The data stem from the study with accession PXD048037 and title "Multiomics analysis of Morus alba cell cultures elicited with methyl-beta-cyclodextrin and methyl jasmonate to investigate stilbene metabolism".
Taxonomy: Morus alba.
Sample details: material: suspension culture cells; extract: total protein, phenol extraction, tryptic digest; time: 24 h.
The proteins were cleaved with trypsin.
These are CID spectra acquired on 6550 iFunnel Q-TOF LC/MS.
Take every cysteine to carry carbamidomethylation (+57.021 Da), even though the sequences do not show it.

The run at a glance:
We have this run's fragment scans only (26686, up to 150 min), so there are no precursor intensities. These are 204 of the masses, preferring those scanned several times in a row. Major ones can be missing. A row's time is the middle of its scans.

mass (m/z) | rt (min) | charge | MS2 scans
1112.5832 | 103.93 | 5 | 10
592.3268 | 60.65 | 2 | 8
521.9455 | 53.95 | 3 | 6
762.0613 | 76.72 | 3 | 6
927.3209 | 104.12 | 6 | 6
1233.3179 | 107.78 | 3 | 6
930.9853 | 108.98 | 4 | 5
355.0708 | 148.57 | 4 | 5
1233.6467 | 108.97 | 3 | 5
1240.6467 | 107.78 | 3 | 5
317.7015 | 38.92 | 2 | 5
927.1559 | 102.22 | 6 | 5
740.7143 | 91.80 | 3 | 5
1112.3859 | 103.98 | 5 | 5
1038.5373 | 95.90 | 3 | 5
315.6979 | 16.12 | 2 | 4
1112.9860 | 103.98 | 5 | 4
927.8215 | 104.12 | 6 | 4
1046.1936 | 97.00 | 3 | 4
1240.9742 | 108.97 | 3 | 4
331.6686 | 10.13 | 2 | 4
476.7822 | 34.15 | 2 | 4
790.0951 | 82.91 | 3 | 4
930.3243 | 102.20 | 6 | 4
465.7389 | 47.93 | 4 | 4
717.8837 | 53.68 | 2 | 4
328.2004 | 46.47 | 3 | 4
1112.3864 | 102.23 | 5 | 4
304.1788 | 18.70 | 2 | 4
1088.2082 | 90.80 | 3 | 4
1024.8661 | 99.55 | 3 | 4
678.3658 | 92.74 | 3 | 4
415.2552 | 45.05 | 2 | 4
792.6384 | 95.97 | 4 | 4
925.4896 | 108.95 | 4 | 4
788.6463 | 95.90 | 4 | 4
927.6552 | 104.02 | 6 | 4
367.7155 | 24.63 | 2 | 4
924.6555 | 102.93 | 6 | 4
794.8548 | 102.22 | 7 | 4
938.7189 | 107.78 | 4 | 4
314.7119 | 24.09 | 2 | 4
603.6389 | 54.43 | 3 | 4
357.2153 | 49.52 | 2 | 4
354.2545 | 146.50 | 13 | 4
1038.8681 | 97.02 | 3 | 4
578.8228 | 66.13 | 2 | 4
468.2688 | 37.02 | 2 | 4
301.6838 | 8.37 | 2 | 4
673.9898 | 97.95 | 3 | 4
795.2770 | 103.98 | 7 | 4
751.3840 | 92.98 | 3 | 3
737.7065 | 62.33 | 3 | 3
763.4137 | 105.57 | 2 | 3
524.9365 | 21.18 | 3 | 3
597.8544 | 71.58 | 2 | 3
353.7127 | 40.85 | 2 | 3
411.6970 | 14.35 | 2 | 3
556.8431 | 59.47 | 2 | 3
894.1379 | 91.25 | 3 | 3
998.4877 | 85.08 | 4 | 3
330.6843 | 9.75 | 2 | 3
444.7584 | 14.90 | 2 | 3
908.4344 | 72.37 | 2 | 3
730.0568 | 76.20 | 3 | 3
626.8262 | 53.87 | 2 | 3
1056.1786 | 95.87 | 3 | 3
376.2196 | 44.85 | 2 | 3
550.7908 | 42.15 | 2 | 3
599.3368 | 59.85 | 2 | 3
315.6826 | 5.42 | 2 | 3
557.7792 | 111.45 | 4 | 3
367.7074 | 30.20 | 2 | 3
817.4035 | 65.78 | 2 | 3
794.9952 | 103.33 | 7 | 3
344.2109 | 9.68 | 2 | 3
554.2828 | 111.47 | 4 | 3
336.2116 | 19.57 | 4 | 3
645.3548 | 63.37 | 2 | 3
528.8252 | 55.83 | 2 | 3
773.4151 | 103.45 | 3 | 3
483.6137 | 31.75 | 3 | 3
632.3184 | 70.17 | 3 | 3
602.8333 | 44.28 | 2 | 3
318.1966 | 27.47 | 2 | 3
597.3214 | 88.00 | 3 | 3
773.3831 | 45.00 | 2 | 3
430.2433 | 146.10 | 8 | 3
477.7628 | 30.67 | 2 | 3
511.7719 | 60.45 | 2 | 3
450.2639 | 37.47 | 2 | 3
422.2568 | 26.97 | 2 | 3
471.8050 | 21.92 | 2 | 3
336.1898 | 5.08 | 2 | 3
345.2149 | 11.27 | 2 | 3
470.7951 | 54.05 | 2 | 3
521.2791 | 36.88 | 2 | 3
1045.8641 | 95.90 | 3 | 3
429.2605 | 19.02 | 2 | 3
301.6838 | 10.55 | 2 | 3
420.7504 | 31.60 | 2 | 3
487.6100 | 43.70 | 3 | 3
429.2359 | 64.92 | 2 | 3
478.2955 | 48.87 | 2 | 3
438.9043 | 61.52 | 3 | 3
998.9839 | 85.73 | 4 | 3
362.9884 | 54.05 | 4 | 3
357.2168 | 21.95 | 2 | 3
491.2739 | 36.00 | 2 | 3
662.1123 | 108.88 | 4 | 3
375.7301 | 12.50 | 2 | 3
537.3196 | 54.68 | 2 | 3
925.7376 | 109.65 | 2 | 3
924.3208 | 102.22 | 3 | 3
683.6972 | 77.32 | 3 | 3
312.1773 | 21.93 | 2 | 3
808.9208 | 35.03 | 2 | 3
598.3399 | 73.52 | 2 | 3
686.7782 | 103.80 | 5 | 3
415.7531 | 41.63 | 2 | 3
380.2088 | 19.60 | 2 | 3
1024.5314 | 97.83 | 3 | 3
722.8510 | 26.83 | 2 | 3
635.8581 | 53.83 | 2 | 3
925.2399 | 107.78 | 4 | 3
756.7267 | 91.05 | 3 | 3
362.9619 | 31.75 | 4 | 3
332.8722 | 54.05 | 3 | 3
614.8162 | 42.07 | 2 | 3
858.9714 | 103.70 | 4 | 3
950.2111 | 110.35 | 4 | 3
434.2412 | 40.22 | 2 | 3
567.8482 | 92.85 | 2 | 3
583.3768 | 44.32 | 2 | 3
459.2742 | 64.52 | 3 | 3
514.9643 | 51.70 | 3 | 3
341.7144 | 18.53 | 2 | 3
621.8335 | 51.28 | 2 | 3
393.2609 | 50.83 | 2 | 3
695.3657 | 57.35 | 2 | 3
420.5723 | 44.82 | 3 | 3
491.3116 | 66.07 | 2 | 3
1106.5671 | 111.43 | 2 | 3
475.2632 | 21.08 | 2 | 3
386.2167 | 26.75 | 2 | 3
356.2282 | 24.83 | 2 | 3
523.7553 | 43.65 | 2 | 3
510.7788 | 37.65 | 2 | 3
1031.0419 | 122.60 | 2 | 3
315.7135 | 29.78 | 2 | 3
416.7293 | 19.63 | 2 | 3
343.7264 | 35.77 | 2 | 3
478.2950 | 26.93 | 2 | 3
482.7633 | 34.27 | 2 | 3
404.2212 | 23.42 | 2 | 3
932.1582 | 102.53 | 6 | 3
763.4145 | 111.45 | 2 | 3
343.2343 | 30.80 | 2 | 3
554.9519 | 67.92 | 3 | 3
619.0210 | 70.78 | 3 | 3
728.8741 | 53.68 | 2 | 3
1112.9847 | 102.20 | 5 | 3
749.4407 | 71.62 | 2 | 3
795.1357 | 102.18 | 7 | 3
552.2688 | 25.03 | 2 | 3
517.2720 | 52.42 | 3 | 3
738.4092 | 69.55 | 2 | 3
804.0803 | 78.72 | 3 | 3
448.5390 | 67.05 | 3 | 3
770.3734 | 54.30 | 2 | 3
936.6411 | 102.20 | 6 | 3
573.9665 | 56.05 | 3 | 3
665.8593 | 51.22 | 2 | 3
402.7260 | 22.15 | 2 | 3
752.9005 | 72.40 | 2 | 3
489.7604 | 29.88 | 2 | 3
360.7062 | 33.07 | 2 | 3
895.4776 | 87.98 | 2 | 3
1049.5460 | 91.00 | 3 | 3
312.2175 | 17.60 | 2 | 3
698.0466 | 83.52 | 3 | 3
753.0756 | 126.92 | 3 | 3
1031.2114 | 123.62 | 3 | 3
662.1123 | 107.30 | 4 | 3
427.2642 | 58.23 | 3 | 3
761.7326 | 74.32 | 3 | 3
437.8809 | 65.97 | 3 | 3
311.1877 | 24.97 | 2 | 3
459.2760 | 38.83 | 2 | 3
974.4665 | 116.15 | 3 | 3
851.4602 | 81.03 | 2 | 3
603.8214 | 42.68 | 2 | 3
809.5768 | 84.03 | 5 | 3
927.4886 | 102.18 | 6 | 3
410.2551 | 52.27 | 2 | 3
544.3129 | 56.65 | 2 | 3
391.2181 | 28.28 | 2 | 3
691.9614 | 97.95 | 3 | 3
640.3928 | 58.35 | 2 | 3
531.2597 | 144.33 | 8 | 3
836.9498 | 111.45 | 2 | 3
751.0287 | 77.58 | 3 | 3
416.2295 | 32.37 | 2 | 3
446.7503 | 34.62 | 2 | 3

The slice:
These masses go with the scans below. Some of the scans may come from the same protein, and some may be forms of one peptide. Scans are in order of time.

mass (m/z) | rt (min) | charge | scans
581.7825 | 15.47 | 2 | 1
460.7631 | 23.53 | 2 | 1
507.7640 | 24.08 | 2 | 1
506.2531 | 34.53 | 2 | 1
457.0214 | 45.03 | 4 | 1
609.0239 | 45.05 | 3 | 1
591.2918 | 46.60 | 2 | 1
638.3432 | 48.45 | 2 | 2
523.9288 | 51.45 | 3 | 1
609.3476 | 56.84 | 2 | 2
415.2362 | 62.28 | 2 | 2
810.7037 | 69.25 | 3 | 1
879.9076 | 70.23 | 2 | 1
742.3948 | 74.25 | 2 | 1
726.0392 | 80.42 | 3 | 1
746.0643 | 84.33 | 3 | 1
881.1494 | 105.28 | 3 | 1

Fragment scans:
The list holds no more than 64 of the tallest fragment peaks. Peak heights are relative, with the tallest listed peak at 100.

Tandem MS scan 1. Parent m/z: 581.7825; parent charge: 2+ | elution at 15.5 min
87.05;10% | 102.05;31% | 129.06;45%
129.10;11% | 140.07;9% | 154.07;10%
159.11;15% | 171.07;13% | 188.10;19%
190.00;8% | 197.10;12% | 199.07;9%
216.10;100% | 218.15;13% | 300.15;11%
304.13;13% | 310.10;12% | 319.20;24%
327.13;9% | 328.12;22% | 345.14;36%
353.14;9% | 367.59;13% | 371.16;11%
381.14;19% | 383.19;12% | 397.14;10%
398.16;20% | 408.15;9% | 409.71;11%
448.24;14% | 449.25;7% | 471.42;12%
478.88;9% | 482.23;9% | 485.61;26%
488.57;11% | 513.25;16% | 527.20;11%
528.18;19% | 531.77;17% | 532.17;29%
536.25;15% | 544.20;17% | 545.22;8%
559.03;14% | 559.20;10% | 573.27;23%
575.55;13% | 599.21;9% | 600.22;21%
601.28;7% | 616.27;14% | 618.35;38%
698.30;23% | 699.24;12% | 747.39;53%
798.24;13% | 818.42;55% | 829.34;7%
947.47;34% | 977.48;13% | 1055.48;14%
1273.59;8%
Fragment annotation: y2 at 218.15 | y3 at 319.20 | y4 at 448.24 | y6 at 618.35 | y7 at 747.39 | y8 at 818.42 | y8++ at 409.71 | y9 at 947.47 | b2 at 216.10 | b3 at 345.14 | b5 at 545.22 | y1-H2O at 129.10 | b2-NH3 at 199.07 | b3-H2O at 327.13 | b4-H2O at 398.16 | b5-H2O at 527.20 | b7-NH3 at 698.30 | a2 at 188.10 | p-NH3++ at 573.27
Suggested sequence: TNEAEAVETAK [99%]
Source protein: E2 ubiquitin-conjugating enzyme (L484_004811, W9RHZ4, Morus notabilis)

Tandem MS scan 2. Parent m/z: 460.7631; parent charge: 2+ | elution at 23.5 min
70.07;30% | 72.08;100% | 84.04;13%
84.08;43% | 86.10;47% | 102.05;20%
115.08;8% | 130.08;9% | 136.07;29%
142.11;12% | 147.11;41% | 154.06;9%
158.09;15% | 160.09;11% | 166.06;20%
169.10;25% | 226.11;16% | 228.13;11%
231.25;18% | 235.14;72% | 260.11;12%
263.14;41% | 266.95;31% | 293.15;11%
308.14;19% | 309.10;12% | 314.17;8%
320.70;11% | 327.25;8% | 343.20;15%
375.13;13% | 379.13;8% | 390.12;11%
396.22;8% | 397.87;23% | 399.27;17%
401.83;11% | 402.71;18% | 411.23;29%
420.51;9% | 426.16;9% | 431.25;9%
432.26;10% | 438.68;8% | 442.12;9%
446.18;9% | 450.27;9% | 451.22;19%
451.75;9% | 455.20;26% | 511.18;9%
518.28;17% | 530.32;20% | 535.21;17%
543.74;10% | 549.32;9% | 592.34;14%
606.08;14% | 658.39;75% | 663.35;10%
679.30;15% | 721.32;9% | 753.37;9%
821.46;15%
Fragment annotation: y1 at 147.11 | y4 at 431.25 | y5 at 530.32 | y6 at 658.39 | y7 at 821.46 | y7++ at 411.23 | b2 at 263.14 | y3-NH3 at 343.20 | y7-NH3++ at 402.71 | a2 at 235.14 | Imm-V at 72.08 | Imm-Y at 136.07
Suggested sequence: VYQVANVK [95%]
Source protein: Pre-mRNA-processing factor 19 (L484_005710, W9QQ07, Morus notabilis)

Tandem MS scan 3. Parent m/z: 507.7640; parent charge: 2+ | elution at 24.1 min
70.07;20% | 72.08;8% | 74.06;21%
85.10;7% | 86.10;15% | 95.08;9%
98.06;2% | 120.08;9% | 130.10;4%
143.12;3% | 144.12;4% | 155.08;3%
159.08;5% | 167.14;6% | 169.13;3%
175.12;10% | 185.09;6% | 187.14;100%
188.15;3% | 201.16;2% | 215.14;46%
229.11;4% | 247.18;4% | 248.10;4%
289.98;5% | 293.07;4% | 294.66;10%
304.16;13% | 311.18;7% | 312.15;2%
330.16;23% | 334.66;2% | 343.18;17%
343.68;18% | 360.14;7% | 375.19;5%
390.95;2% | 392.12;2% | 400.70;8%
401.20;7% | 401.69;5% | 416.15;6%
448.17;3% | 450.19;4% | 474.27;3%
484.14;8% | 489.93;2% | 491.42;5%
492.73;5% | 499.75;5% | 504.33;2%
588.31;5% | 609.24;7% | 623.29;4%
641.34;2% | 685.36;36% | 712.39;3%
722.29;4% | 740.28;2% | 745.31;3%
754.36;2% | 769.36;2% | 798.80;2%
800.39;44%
Fragment annotation: y1 at 175.12 | y2 at 304.16 | y3 at 375.19 | y4 at 474.27 | y5 at 588.31 | y5++ at 294.66 | y6 at 685.36 | y6++ at 343.18 | y7 at 800.39 | y7++ at 400.70 | b2 at 215.14 | b3 at 330.16 | y6-NH3++ at 334.66 | b3-H2O at 312.15 | b6-NH3 at 623.29 | a1 at 74.06 | a2 at 187.14 | Imm-P at 70.07 | Imm-V at 72.08 | Imm-L/I at 86.10
Suggested sequence: TLDPNVAER [99%]
Source protein: protein-disulfide reductase (L484_027762, W9S1Q2, Morus notabilis)

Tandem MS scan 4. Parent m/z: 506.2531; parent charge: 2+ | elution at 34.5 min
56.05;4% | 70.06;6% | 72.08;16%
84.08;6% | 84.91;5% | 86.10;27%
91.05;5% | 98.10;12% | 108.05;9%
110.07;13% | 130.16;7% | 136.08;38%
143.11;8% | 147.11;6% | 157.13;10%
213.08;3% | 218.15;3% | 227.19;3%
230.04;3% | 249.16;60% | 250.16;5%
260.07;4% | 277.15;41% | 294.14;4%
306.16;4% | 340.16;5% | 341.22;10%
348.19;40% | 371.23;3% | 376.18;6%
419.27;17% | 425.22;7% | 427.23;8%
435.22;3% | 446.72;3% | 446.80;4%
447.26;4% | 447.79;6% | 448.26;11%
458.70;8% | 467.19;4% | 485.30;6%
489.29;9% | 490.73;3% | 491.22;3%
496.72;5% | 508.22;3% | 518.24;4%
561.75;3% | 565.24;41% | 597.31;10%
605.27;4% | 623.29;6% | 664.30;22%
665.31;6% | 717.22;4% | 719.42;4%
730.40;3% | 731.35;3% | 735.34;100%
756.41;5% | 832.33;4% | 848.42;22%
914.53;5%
Fragment annotation: y4 at 508.22 | y5 at 565.24 | y6 at 664.30 | y7 at 735.34 | y8 at 848.42 | b2 at 277.15 | b3 at 348.19 | b4 at 447.26 | a2 at 249.16 | a4 at 419.27 | internal LAVG at 341.22 | Imm-V at 72.08 | Imm-L/I at 86.10 | Imm-Y at 136.08
Suggested sequence: YLAVGSMDR [99%]
Source protein: Pre-mRNA-processing factor 19 (L484_005710, W9QQ07, Morus notabilis)

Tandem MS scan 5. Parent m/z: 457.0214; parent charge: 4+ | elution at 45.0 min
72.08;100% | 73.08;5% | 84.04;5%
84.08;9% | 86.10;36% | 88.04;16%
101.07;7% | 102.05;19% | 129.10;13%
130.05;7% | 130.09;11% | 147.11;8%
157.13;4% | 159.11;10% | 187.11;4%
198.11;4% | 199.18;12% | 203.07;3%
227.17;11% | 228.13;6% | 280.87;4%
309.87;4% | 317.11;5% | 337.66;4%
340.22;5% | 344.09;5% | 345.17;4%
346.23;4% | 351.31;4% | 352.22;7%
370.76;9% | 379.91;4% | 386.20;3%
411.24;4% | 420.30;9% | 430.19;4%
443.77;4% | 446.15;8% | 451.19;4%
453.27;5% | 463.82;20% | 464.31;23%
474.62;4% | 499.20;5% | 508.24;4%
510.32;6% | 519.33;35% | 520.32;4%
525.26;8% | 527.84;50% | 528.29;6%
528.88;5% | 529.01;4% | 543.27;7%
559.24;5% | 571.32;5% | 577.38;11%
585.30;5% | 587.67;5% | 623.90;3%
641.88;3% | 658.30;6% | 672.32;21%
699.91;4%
Fragment annotation: y1 at 147.11 | y6++ at 370.76 | y7++ at 420.30 | y8++ at 463.82 | y9++ at 527.84 | y9+++ at 352.22 | y10++ at 577.38 | y15+++ at 571.32 | b2 at 227.17 | b5 at 543.27 | b6 at 672.32 | y1-H2O at 129.10 | y1-NH3 at 130.09 | y9-NH3++ at 519.33 | b5-H2O at 525.26 | a2 at 199.18 | internal SV-CO at 159.11 | internal SV at 187.11 | internal SD at 203.07 | internal IN at 228.13 | internal NSD at 317.11 | internal INSD at 430.19 | internal NSDE at 446.15 | Imm-V at 72.08 | Imm-E-H2O at 84.04 | Imm-K-NH3 at 84.08 | Imm-L/I at 86.10 | Imm-D at 88.04 | Imm-Q at 101.07 | Imm-E at 102.05
Suggested sequence: IINSDEVQSVVRPIKK [99%]
Source protein: 60S ribosomal protein L4 (L484_003849, W9S2S7, Morus notabilis)

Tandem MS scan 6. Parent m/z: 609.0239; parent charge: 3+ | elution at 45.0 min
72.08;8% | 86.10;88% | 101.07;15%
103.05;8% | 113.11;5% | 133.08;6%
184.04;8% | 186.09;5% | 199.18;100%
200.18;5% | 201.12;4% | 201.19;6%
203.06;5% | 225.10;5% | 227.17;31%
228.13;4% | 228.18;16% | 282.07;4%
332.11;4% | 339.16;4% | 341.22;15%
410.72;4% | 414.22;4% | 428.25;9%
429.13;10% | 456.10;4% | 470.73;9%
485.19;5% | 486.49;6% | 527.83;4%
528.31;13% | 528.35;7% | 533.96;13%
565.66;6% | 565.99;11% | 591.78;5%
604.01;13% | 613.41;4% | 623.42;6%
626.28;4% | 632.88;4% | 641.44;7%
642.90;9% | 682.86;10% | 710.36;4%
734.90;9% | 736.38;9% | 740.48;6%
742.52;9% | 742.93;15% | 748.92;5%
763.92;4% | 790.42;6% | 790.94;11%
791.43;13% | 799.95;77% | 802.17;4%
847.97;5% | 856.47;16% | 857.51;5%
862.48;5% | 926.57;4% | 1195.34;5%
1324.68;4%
Fragment annotation: y5 at 641.44 | y9++ at 527.83 | y13++ at 742.93 | y14++ at 799.95 | y15++ at 856.47 | b2 at 227.17 | b3 at 341.22 | b4 at 428.25 | y11-H2O++ at 632.88 | y14-H2O++ at 790.94 | y14-NH3++ at 791.43 | y15-NH3++ at 847.97 | a2 at 199.18 | Imm-V at 72.08 | Imm-L/I at 86.10 | Imm-Q at 101.07
Suggested sequence: IINSDEVQSVVRPIKK [90%]
Source protein: 60S ribosomal protein L4 (L484_003849, W9S2S7, Morus notabilis)

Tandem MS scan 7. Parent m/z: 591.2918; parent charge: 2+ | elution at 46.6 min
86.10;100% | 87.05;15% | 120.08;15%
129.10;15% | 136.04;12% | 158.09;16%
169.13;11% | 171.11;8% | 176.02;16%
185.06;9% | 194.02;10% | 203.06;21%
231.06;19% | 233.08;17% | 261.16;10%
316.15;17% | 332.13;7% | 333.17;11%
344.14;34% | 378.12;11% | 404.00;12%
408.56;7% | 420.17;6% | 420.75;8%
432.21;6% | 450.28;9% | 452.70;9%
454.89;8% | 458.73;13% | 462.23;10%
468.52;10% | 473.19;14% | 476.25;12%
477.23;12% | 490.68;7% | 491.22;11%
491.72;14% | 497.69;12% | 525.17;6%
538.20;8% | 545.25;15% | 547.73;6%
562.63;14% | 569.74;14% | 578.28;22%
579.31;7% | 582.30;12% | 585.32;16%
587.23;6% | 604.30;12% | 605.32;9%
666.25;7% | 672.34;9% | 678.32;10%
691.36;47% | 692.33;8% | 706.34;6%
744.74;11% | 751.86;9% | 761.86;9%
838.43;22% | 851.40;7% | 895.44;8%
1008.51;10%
Fragment annotation: y3 at 333.17 | y5 at 477.23 | y6 at 578.28 | y7 at 691.36 | y8 at 838.43 | b2 at 231.06 | b3 at 344.14 | b4 at 491.22 | b5 at 604.30 | y1-H2O at 129.10 | a2 at 203.06 | a3 at 316.15 | Imm-L/I at 86.10 | Imm-F at 120.08
Suggested sequence: DDLFLTGSADK [99%]
Source protein: Pre-mRNA-processing factor 19 (L484_005710, W9QQ07, Morus notabilis)

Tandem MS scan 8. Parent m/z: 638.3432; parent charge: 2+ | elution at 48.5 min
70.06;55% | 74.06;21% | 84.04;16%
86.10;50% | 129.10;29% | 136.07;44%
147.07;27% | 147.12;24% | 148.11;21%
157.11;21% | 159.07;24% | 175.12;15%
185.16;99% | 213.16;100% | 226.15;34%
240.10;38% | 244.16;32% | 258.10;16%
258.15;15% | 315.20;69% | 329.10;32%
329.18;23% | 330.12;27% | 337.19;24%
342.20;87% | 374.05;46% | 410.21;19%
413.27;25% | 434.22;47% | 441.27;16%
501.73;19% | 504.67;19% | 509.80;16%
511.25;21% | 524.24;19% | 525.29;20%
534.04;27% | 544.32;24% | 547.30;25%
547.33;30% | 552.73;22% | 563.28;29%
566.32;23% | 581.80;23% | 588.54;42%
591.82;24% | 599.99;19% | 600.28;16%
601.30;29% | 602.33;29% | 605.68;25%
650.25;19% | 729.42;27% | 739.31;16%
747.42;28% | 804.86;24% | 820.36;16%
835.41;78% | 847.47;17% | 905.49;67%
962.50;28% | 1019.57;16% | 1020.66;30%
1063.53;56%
Fragment annotation: y2 at 244.16 | y3 at 315.20 | y7 at 835.41 | y9 at 1063.53 | y10++ at 581.80 | b2 at 213.16 | b3 at 342.20 | b4 at 441.27 | y1-H2O at 129.10 | y5-H2O at 525.29 | a2 at 185.16 | Imm-P at 70.06 | Imm-L/I at 86.10 | Imm-Y at 136.07
Suggested sequence: LVEVYQ(+0.98)EVAPK [95%]
Source protein: protein-disulfide reductase (L484_027762, W9S1Q2, Morus notabilis)

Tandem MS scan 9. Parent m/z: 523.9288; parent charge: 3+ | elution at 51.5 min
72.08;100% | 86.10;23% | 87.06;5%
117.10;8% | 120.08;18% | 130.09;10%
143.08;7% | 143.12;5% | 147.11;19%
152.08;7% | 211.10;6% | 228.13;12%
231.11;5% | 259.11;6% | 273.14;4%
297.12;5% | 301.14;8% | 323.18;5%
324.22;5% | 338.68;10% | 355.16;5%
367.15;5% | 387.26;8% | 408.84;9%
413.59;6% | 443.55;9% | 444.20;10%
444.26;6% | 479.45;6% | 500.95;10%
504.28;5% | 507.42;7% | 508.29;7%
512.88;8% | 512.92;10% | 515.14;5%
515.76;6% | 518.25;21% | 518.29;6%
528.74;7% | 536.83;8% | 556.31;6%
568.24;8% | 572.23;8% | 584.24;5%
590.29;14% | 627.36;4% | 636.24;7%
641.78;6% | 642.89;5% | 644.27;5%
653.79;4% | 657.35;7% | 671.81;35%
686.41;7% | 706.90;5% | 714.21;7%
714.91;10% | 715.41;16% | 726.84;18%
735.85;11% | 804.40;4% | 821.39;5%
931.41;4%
Fragment annotation: y1 at 147.11 | y9++ at 590.29 | y10++ at 671.81 | y11++ at 735.85 | b2 at 228.13 | b7++ at 444.20 | y11-H2O++ at 726.84 | b2-NH3 at 211.10 | p-NH3+++ at 518.25 | Imm-V at 72.08 | Imm-L/I at 86.10 | Imm-F at 120.08
Suggested sequence: VQYHEETEFFIK [90%]
Source protein: DNA-damage-repair/toleration protein (L484_006170, W9QKH1, Morus notabilis)

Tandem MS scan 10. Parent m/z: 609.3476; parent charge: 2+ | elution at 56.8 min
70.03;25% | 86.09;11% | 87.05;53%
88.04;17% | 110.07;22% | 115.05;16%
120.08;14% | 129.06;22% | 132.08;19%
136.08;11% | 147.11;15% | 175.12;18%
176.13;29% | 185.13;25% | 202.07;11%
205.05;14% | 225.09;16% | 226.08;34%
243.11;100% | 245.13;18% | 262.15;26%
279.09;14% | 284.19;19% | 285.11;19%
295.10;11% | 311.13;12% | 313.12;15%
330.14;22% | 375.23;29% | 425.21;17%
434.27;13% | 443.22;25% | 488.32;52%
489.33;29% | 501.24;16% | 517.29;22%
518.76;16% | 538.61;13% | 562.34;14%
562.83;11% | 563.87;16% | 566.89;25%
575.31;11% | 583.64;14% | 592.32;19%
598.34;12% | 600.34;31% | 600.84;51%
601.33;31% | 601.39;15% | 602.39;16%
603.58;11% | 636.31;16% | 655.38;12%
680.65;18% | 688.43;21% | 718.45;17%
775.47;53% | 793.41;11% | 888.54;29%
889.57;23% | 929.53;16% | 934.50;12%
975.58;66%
Fragment annotation: nothing assigned
Suggested sequence: no peptide assigned

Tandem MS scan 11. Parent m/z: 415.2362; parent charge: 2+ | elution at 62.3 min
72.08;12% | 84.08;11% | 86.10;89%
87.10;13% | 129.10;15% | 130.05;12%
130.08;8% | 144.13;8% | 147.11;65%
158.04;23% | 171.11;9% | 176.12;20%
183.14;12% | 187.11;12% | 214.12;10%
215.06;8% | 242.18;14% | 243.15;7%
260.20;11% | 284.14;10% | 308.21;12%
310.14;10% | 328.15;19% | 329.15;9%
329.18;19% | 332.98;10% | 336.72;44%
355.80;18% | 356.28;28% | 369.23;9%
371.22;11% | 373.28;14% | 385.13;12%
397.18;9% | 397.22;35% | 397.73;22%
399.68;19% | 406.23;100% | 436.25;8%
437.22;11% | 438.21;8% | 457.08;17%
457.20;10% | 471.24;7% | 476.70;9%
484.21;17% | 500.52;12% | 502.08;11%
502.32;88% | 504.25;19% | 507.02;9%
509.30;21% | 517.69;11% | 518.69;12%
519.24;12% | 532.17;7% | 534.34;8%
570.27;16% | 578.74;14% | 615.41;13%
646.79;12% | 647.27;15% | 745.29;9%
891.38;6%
Fragment annotation: y1 at 147.11 | y2 at 260.20 | y3 at 373.28 | y4 at 502.32 | b3 at 328.15 | b4 at 457.20 | b5 at 570.27 | y1-H2O at 129.10 | y1-NH3 at 130.08 | y4-NH3++ at 243.15 | b3-H2O at 310.14 | p-H2O++ at 406.23 | Imm-K-NH3 at 84.08 | Imm-L/I at 86.10 | Imm-L/I iso1 at 87.10
Suggested sequence: TEPELLK [85%]
Source protein: Heat shock protein 90 (L484_020019, W9SBQ7, Morus notabilis)

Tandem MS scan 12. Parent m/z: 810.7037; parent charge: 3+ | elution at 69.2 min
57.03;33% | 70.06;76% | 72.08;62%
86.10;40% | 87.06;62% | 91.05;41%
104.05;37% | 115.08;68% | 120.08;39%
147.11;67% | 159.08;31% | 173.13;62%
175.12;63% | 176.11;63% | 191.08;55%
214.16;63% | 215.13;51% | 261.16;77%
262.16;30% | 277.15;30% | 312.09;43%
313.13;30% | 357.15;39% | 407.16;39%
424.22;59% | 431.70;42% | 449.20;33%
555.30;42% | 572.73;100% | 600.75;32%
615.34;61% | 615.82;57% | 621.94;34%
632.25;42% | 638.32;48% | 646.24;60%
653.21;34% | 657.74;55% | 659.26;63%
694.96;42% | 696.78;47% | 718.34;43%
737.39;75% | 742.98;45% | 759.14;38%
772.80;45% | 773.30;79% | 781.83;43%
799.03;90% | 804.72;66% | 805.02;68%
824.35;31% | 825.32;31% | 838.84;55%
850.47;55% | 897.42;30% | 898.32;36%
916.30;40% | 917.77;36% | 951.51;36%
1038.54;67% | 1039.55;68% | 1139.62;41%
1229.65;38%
Fragment annotation: y3 at 424.22 | y5 at 638.32 | y6 at 737.39 | y7 at 850.47 | y8 at 951.51 | b10++ at 572.73 | b12++ at 696.78 | b8-H2O at 898.32 | Imm-P at 70.06 | Imm-L/I at 86.10 | Imm-N at 87.06 | Imm-M at 104.05 | Imm-F at 120.08
Suggested sequence: SMSSHEPCVEFTSTLVDVYNK [90%]
Source protein: protein-disulfide reductase (L484_027762, W9S1Q2, Morus notabilis)

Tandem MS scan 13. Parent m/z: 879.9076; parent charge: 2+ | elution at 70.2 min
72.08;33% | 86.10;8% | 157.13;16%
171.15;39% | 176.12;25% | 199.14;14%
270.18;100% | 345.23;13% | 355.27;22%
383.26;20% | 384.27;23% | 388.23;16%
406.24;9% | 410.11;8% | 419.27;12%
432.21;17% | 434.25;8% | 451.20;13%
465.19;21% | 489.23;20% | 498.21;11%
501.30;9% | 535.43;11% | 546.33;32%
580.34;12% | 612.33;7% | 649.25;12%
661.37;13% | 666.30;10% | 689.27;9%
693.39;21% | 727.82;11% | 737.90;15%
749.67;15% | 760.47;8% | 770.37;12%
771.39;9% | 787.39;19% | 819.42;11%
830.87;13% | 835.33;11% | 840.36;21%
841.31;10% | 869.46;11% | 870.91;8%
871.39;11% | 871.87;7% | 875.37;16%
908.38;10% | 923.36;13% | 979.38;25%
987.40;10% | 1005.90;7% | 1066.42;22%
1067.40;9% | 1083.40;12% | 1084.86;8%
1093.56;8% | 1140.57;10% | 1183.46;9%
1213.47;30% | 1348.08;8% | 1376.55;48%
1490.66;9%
Fragment annotation: y3 at 432.21 | y4 at 489.23 | y5 at 649.25 | y6 at 835.33 | y8 at 979.38 | y9 at 1066.42 | y10 at 1213.47 | y11 at 1376.55 | b2 at 199.14 | b3 at 270.18 | b4 at 383.26 | b5 at 546.33 | b6 at 693.39 | a2 at 171.15 | p-H2O++ at 870.91 | p-NH3++ at 871.39 | Imm-V at 72.08 | Imm-L/I at 86.10
Suggested sequence: VVAIYFSGSWCGPCR [99%]
Source protein: protein-disulfide reductase (L484_027762, W9S1Q2, Morus notabilis)

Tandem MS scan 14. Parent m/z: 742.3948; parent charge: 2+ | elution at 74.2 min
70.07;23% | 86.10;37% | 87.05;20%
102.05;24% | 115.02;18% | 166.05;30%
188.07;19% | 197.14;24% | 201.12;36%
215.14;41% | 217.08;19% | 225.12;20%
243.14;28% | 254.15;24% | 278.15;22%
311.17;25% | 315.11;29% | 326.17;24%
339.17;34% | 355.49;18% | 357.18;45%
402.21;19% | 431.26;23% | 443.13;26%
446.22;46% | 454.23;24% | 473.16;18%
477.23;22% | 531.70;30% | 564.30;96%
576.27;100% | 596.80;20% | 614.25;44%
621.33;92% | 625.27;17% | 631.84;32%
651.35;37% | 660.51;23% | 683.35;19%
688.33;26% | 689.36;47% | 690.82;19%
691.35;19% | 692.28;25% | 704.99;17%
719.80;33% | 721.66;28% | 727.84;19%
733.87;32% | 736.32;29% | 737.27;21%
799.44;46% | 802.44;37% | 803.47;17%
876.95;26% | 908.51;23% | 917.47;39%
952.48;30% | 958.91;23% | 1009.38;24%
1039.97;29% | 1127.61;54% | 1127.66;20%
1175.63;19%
Fragment annotation: y2 at 278.15 | y6 at 576.27 | y7 at 689.36 | y8 at 802.44 | y9 at 917.47 | y11 at 1127.61 | y11++ at 564.30 | y12++ at 621.33 | b2 at 243.14 | b3 at 357.18 | b4 at 454.23 | b8 at 908.51 | b3-H2O at 339.17 | a1 at 102.05 | a2 at 215.14 | Imm-P at 70.07 | Imm-L/I at 86.10 | Imm-N at 87.05
Suggested sequence: ELNPIDIIPGGSMK [99%]
Source protein: DNA-damage-repair/toleration protein (L484_006170, W9QKH1, Morus notabilis)

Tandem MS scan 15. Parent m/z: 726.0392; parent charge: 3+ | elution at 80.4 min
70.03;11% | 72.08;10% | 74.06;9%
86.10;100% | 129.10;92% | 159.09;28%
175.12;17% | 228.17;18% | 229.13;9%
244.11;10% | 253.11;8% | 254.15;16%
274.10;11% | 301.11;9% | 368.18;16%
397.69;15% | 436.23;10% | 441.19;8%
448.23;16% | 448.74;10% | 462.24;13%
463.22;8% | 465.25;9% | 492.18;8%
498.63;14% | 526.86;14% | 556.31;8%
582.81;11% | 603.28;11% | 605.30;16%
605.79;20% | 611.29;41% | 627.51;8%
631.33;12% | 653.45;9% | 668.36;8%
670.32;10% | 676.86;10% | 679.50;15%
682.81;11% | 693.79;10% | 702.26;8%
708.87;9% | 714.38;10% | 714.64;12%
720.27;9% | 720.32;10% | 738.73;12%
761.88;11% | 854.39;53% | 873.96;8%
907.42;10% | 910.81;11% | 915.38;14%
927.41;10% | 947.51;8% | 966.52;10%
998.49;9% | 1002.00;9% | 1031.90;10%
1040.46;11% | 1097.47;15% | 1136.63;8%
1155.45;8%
Fragment annotation: y1 at 175.12 | y3 at 448.23 | y4 at 611.29 | y6 at 854.39 | y7++ at 463.22 | y8 at 1040.46 | y9 at 1097.47 | y10++ at 605.79 | b2 at 228.17 | b6 at 668.36 | b10 at 966.52 | b12 at 1136.63 | Imm-V at 72.08 | Imm-L/I at 86.10 | Imm-W at 159.09
Suggested sequence: VKPDLDGLGALGDAGWYCIR [99%]
Source protein: a variant or close relative of Putative oxidoreductase (L484_016457, W9R5M8, Morus notabilis)

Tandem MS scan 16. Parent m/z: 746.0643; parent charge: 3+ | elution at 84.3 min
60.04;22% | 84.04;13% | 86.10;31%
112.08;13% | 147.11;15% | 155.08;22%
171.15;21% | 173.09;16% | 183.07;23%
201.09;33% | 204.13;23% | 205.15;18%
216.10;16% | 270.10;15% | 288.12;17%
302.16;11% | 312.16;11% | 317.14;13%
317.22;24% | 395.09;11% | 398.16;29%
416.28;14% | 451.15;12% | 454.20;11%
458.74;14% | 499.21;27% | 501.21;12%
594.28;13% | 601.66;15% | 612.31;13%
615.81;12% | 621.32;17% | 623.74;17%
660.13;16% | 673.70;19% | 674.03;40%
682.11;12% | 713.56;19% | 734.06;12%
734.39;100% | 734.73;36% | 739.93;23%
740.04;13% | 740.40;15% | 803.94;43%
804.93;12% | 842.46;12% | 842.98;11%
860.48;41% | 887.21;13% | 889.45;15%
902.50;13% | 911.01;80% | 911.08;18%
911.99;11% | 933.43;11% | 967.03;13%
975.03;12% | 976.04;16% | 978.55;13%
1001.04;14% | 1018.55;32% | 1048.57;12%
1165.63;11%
Fragment annotation: y2 at 204.13 | y3 at 317.22 | y4 at 416.28 | y15++ at 803.94 | y16++ at 860.48 | y17++ at 911.01 | y18++ at 975.03 | y19++ at 1018.55 | b2 at 201.09 | b3 at 288.12 | y17-NH3++ at 902.50 | b2-H2O at 183.07 | b4-H2O at 398.16 | b5-H2O at 499.21 | b6-H2O at 612.31 | a2 at 173.09 | Imm-L/I at 86.10
Suggested sequence: EASQTLESLLVSGDKDFVIGK [90%]
Source protein: protein-disulfide reductase (L484_027762, W9S1Q2, Morus notabilis)

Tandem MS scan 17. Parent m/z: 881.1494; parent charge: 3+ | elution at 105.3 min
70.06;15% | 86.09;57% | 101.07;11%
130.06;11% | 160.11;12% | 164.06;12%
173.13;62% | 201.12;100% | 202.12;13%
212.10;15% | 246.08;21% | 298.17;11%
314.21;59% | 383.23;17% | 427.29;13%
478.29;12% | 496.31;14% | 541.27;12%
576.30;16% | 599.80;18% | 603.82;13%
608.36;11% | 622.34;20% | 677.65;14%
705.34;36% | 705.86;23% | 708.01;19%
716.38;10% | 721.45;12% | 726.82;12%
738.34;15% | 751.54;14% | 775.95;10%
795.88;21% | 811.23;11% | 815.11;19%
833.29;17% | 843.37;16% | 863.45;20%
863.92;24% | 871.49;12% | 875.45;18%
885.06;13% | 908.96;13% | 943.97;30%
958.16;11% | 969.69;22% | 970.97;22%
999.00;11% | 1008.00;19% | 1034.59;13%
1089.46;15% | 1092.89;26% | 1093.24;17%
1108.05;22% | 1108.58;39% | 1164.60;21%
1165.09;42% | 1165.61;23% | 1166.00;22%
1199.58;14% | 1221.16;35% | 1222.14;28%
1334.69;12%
Fragment annotation: nothing assigned
Suggested sequence: no reliable match

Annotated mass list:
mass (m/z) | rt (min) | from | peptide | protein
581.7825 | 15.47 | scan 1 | TNEAEAVETAK | E2 ubiquitin-conjugating enzyme (W9RHZ4)
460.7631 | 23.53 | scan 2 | VYQVANVK | Pre-mRNA-processing factor 19 (W9QQ07)
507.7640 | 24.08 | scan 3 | TLDPNVAER | protein-disulfide reductase (W9S1Q2)
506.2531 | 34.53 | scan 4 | YLAVGSMDR | Pre-mRNA-processing factor 19 (W9QQ07)
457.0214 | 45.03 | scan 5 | IINSDEVQSVVRPIKK | 60S ribosomal protein L4 (W9S2S7)
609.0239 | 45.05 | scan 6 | IINSDEVQSVVRPIKK | 60S ribosomal protein L4 (W9S2S7)
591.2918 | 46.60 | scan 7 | DDLFLTGSADK | Pre-mRNA-processing factor 19 (W9QQ07)
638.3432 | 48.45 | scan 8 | LVEVYQ(+0.98)EVAPK | protein-disulfide reductase (W9S1Q2)
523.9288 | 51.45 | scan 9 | VQYHEETEFFIK | DNA-damage-repair/toleration protein (W9QKH1)
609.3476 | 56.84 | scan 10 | unlabelled | -
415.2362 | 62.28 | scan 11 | TEPELLK | Heat shock protein 90 (W9SBQ7)
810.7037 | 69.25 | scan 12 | SMSSHEPCVEFTSTLVDVYNK | protein-disulfide reductase (W9S1Q2)
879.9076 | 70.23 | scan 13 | VVAIYFSGSWCGPCR | protein-disulfide reductase (W9S1Q2)
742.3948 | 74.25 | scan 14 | ELNPIDIIPGGSMK | DNA-damage-repair/toleration protein (W9QKH1)
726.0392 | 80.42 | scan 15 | VKPDLDGLGALGDAGWYCIR | a variant or close relative of Putative oxidoreductase (W9R5M8)
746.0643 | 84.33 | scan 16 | EASQTLESLLVSGDKDFVIGK | protein-disulfide reductase (W9S1Q2)
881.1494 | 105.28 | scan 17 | unlabelled | -

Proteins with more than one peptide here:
- Scans 2, 4 and 7: 3 peptides of Pre-mRNA-processing factor 19 (L484_005710, W9QQ07, Morus notabilis). These scans cover residues 326-336, 512-519 and 548-556 of its 572 residues.
- Scans 3, 8, 12, 13 and 16: 5 peptides of protein-disulfide reductase (L484_027762, W9S1Q2, Morus notabilis). These scans cover residues 42-56, 62-72, 208-228, 293-301 and 328-348 of its 568 residues.
- Scans 9 and 14: 2 peptides of DNA-damage-repair/toleration protein (L484_006170, W9QKH1, Morus notabilis). These scans cover residues 190-203 and 269-280 of its 309 residues.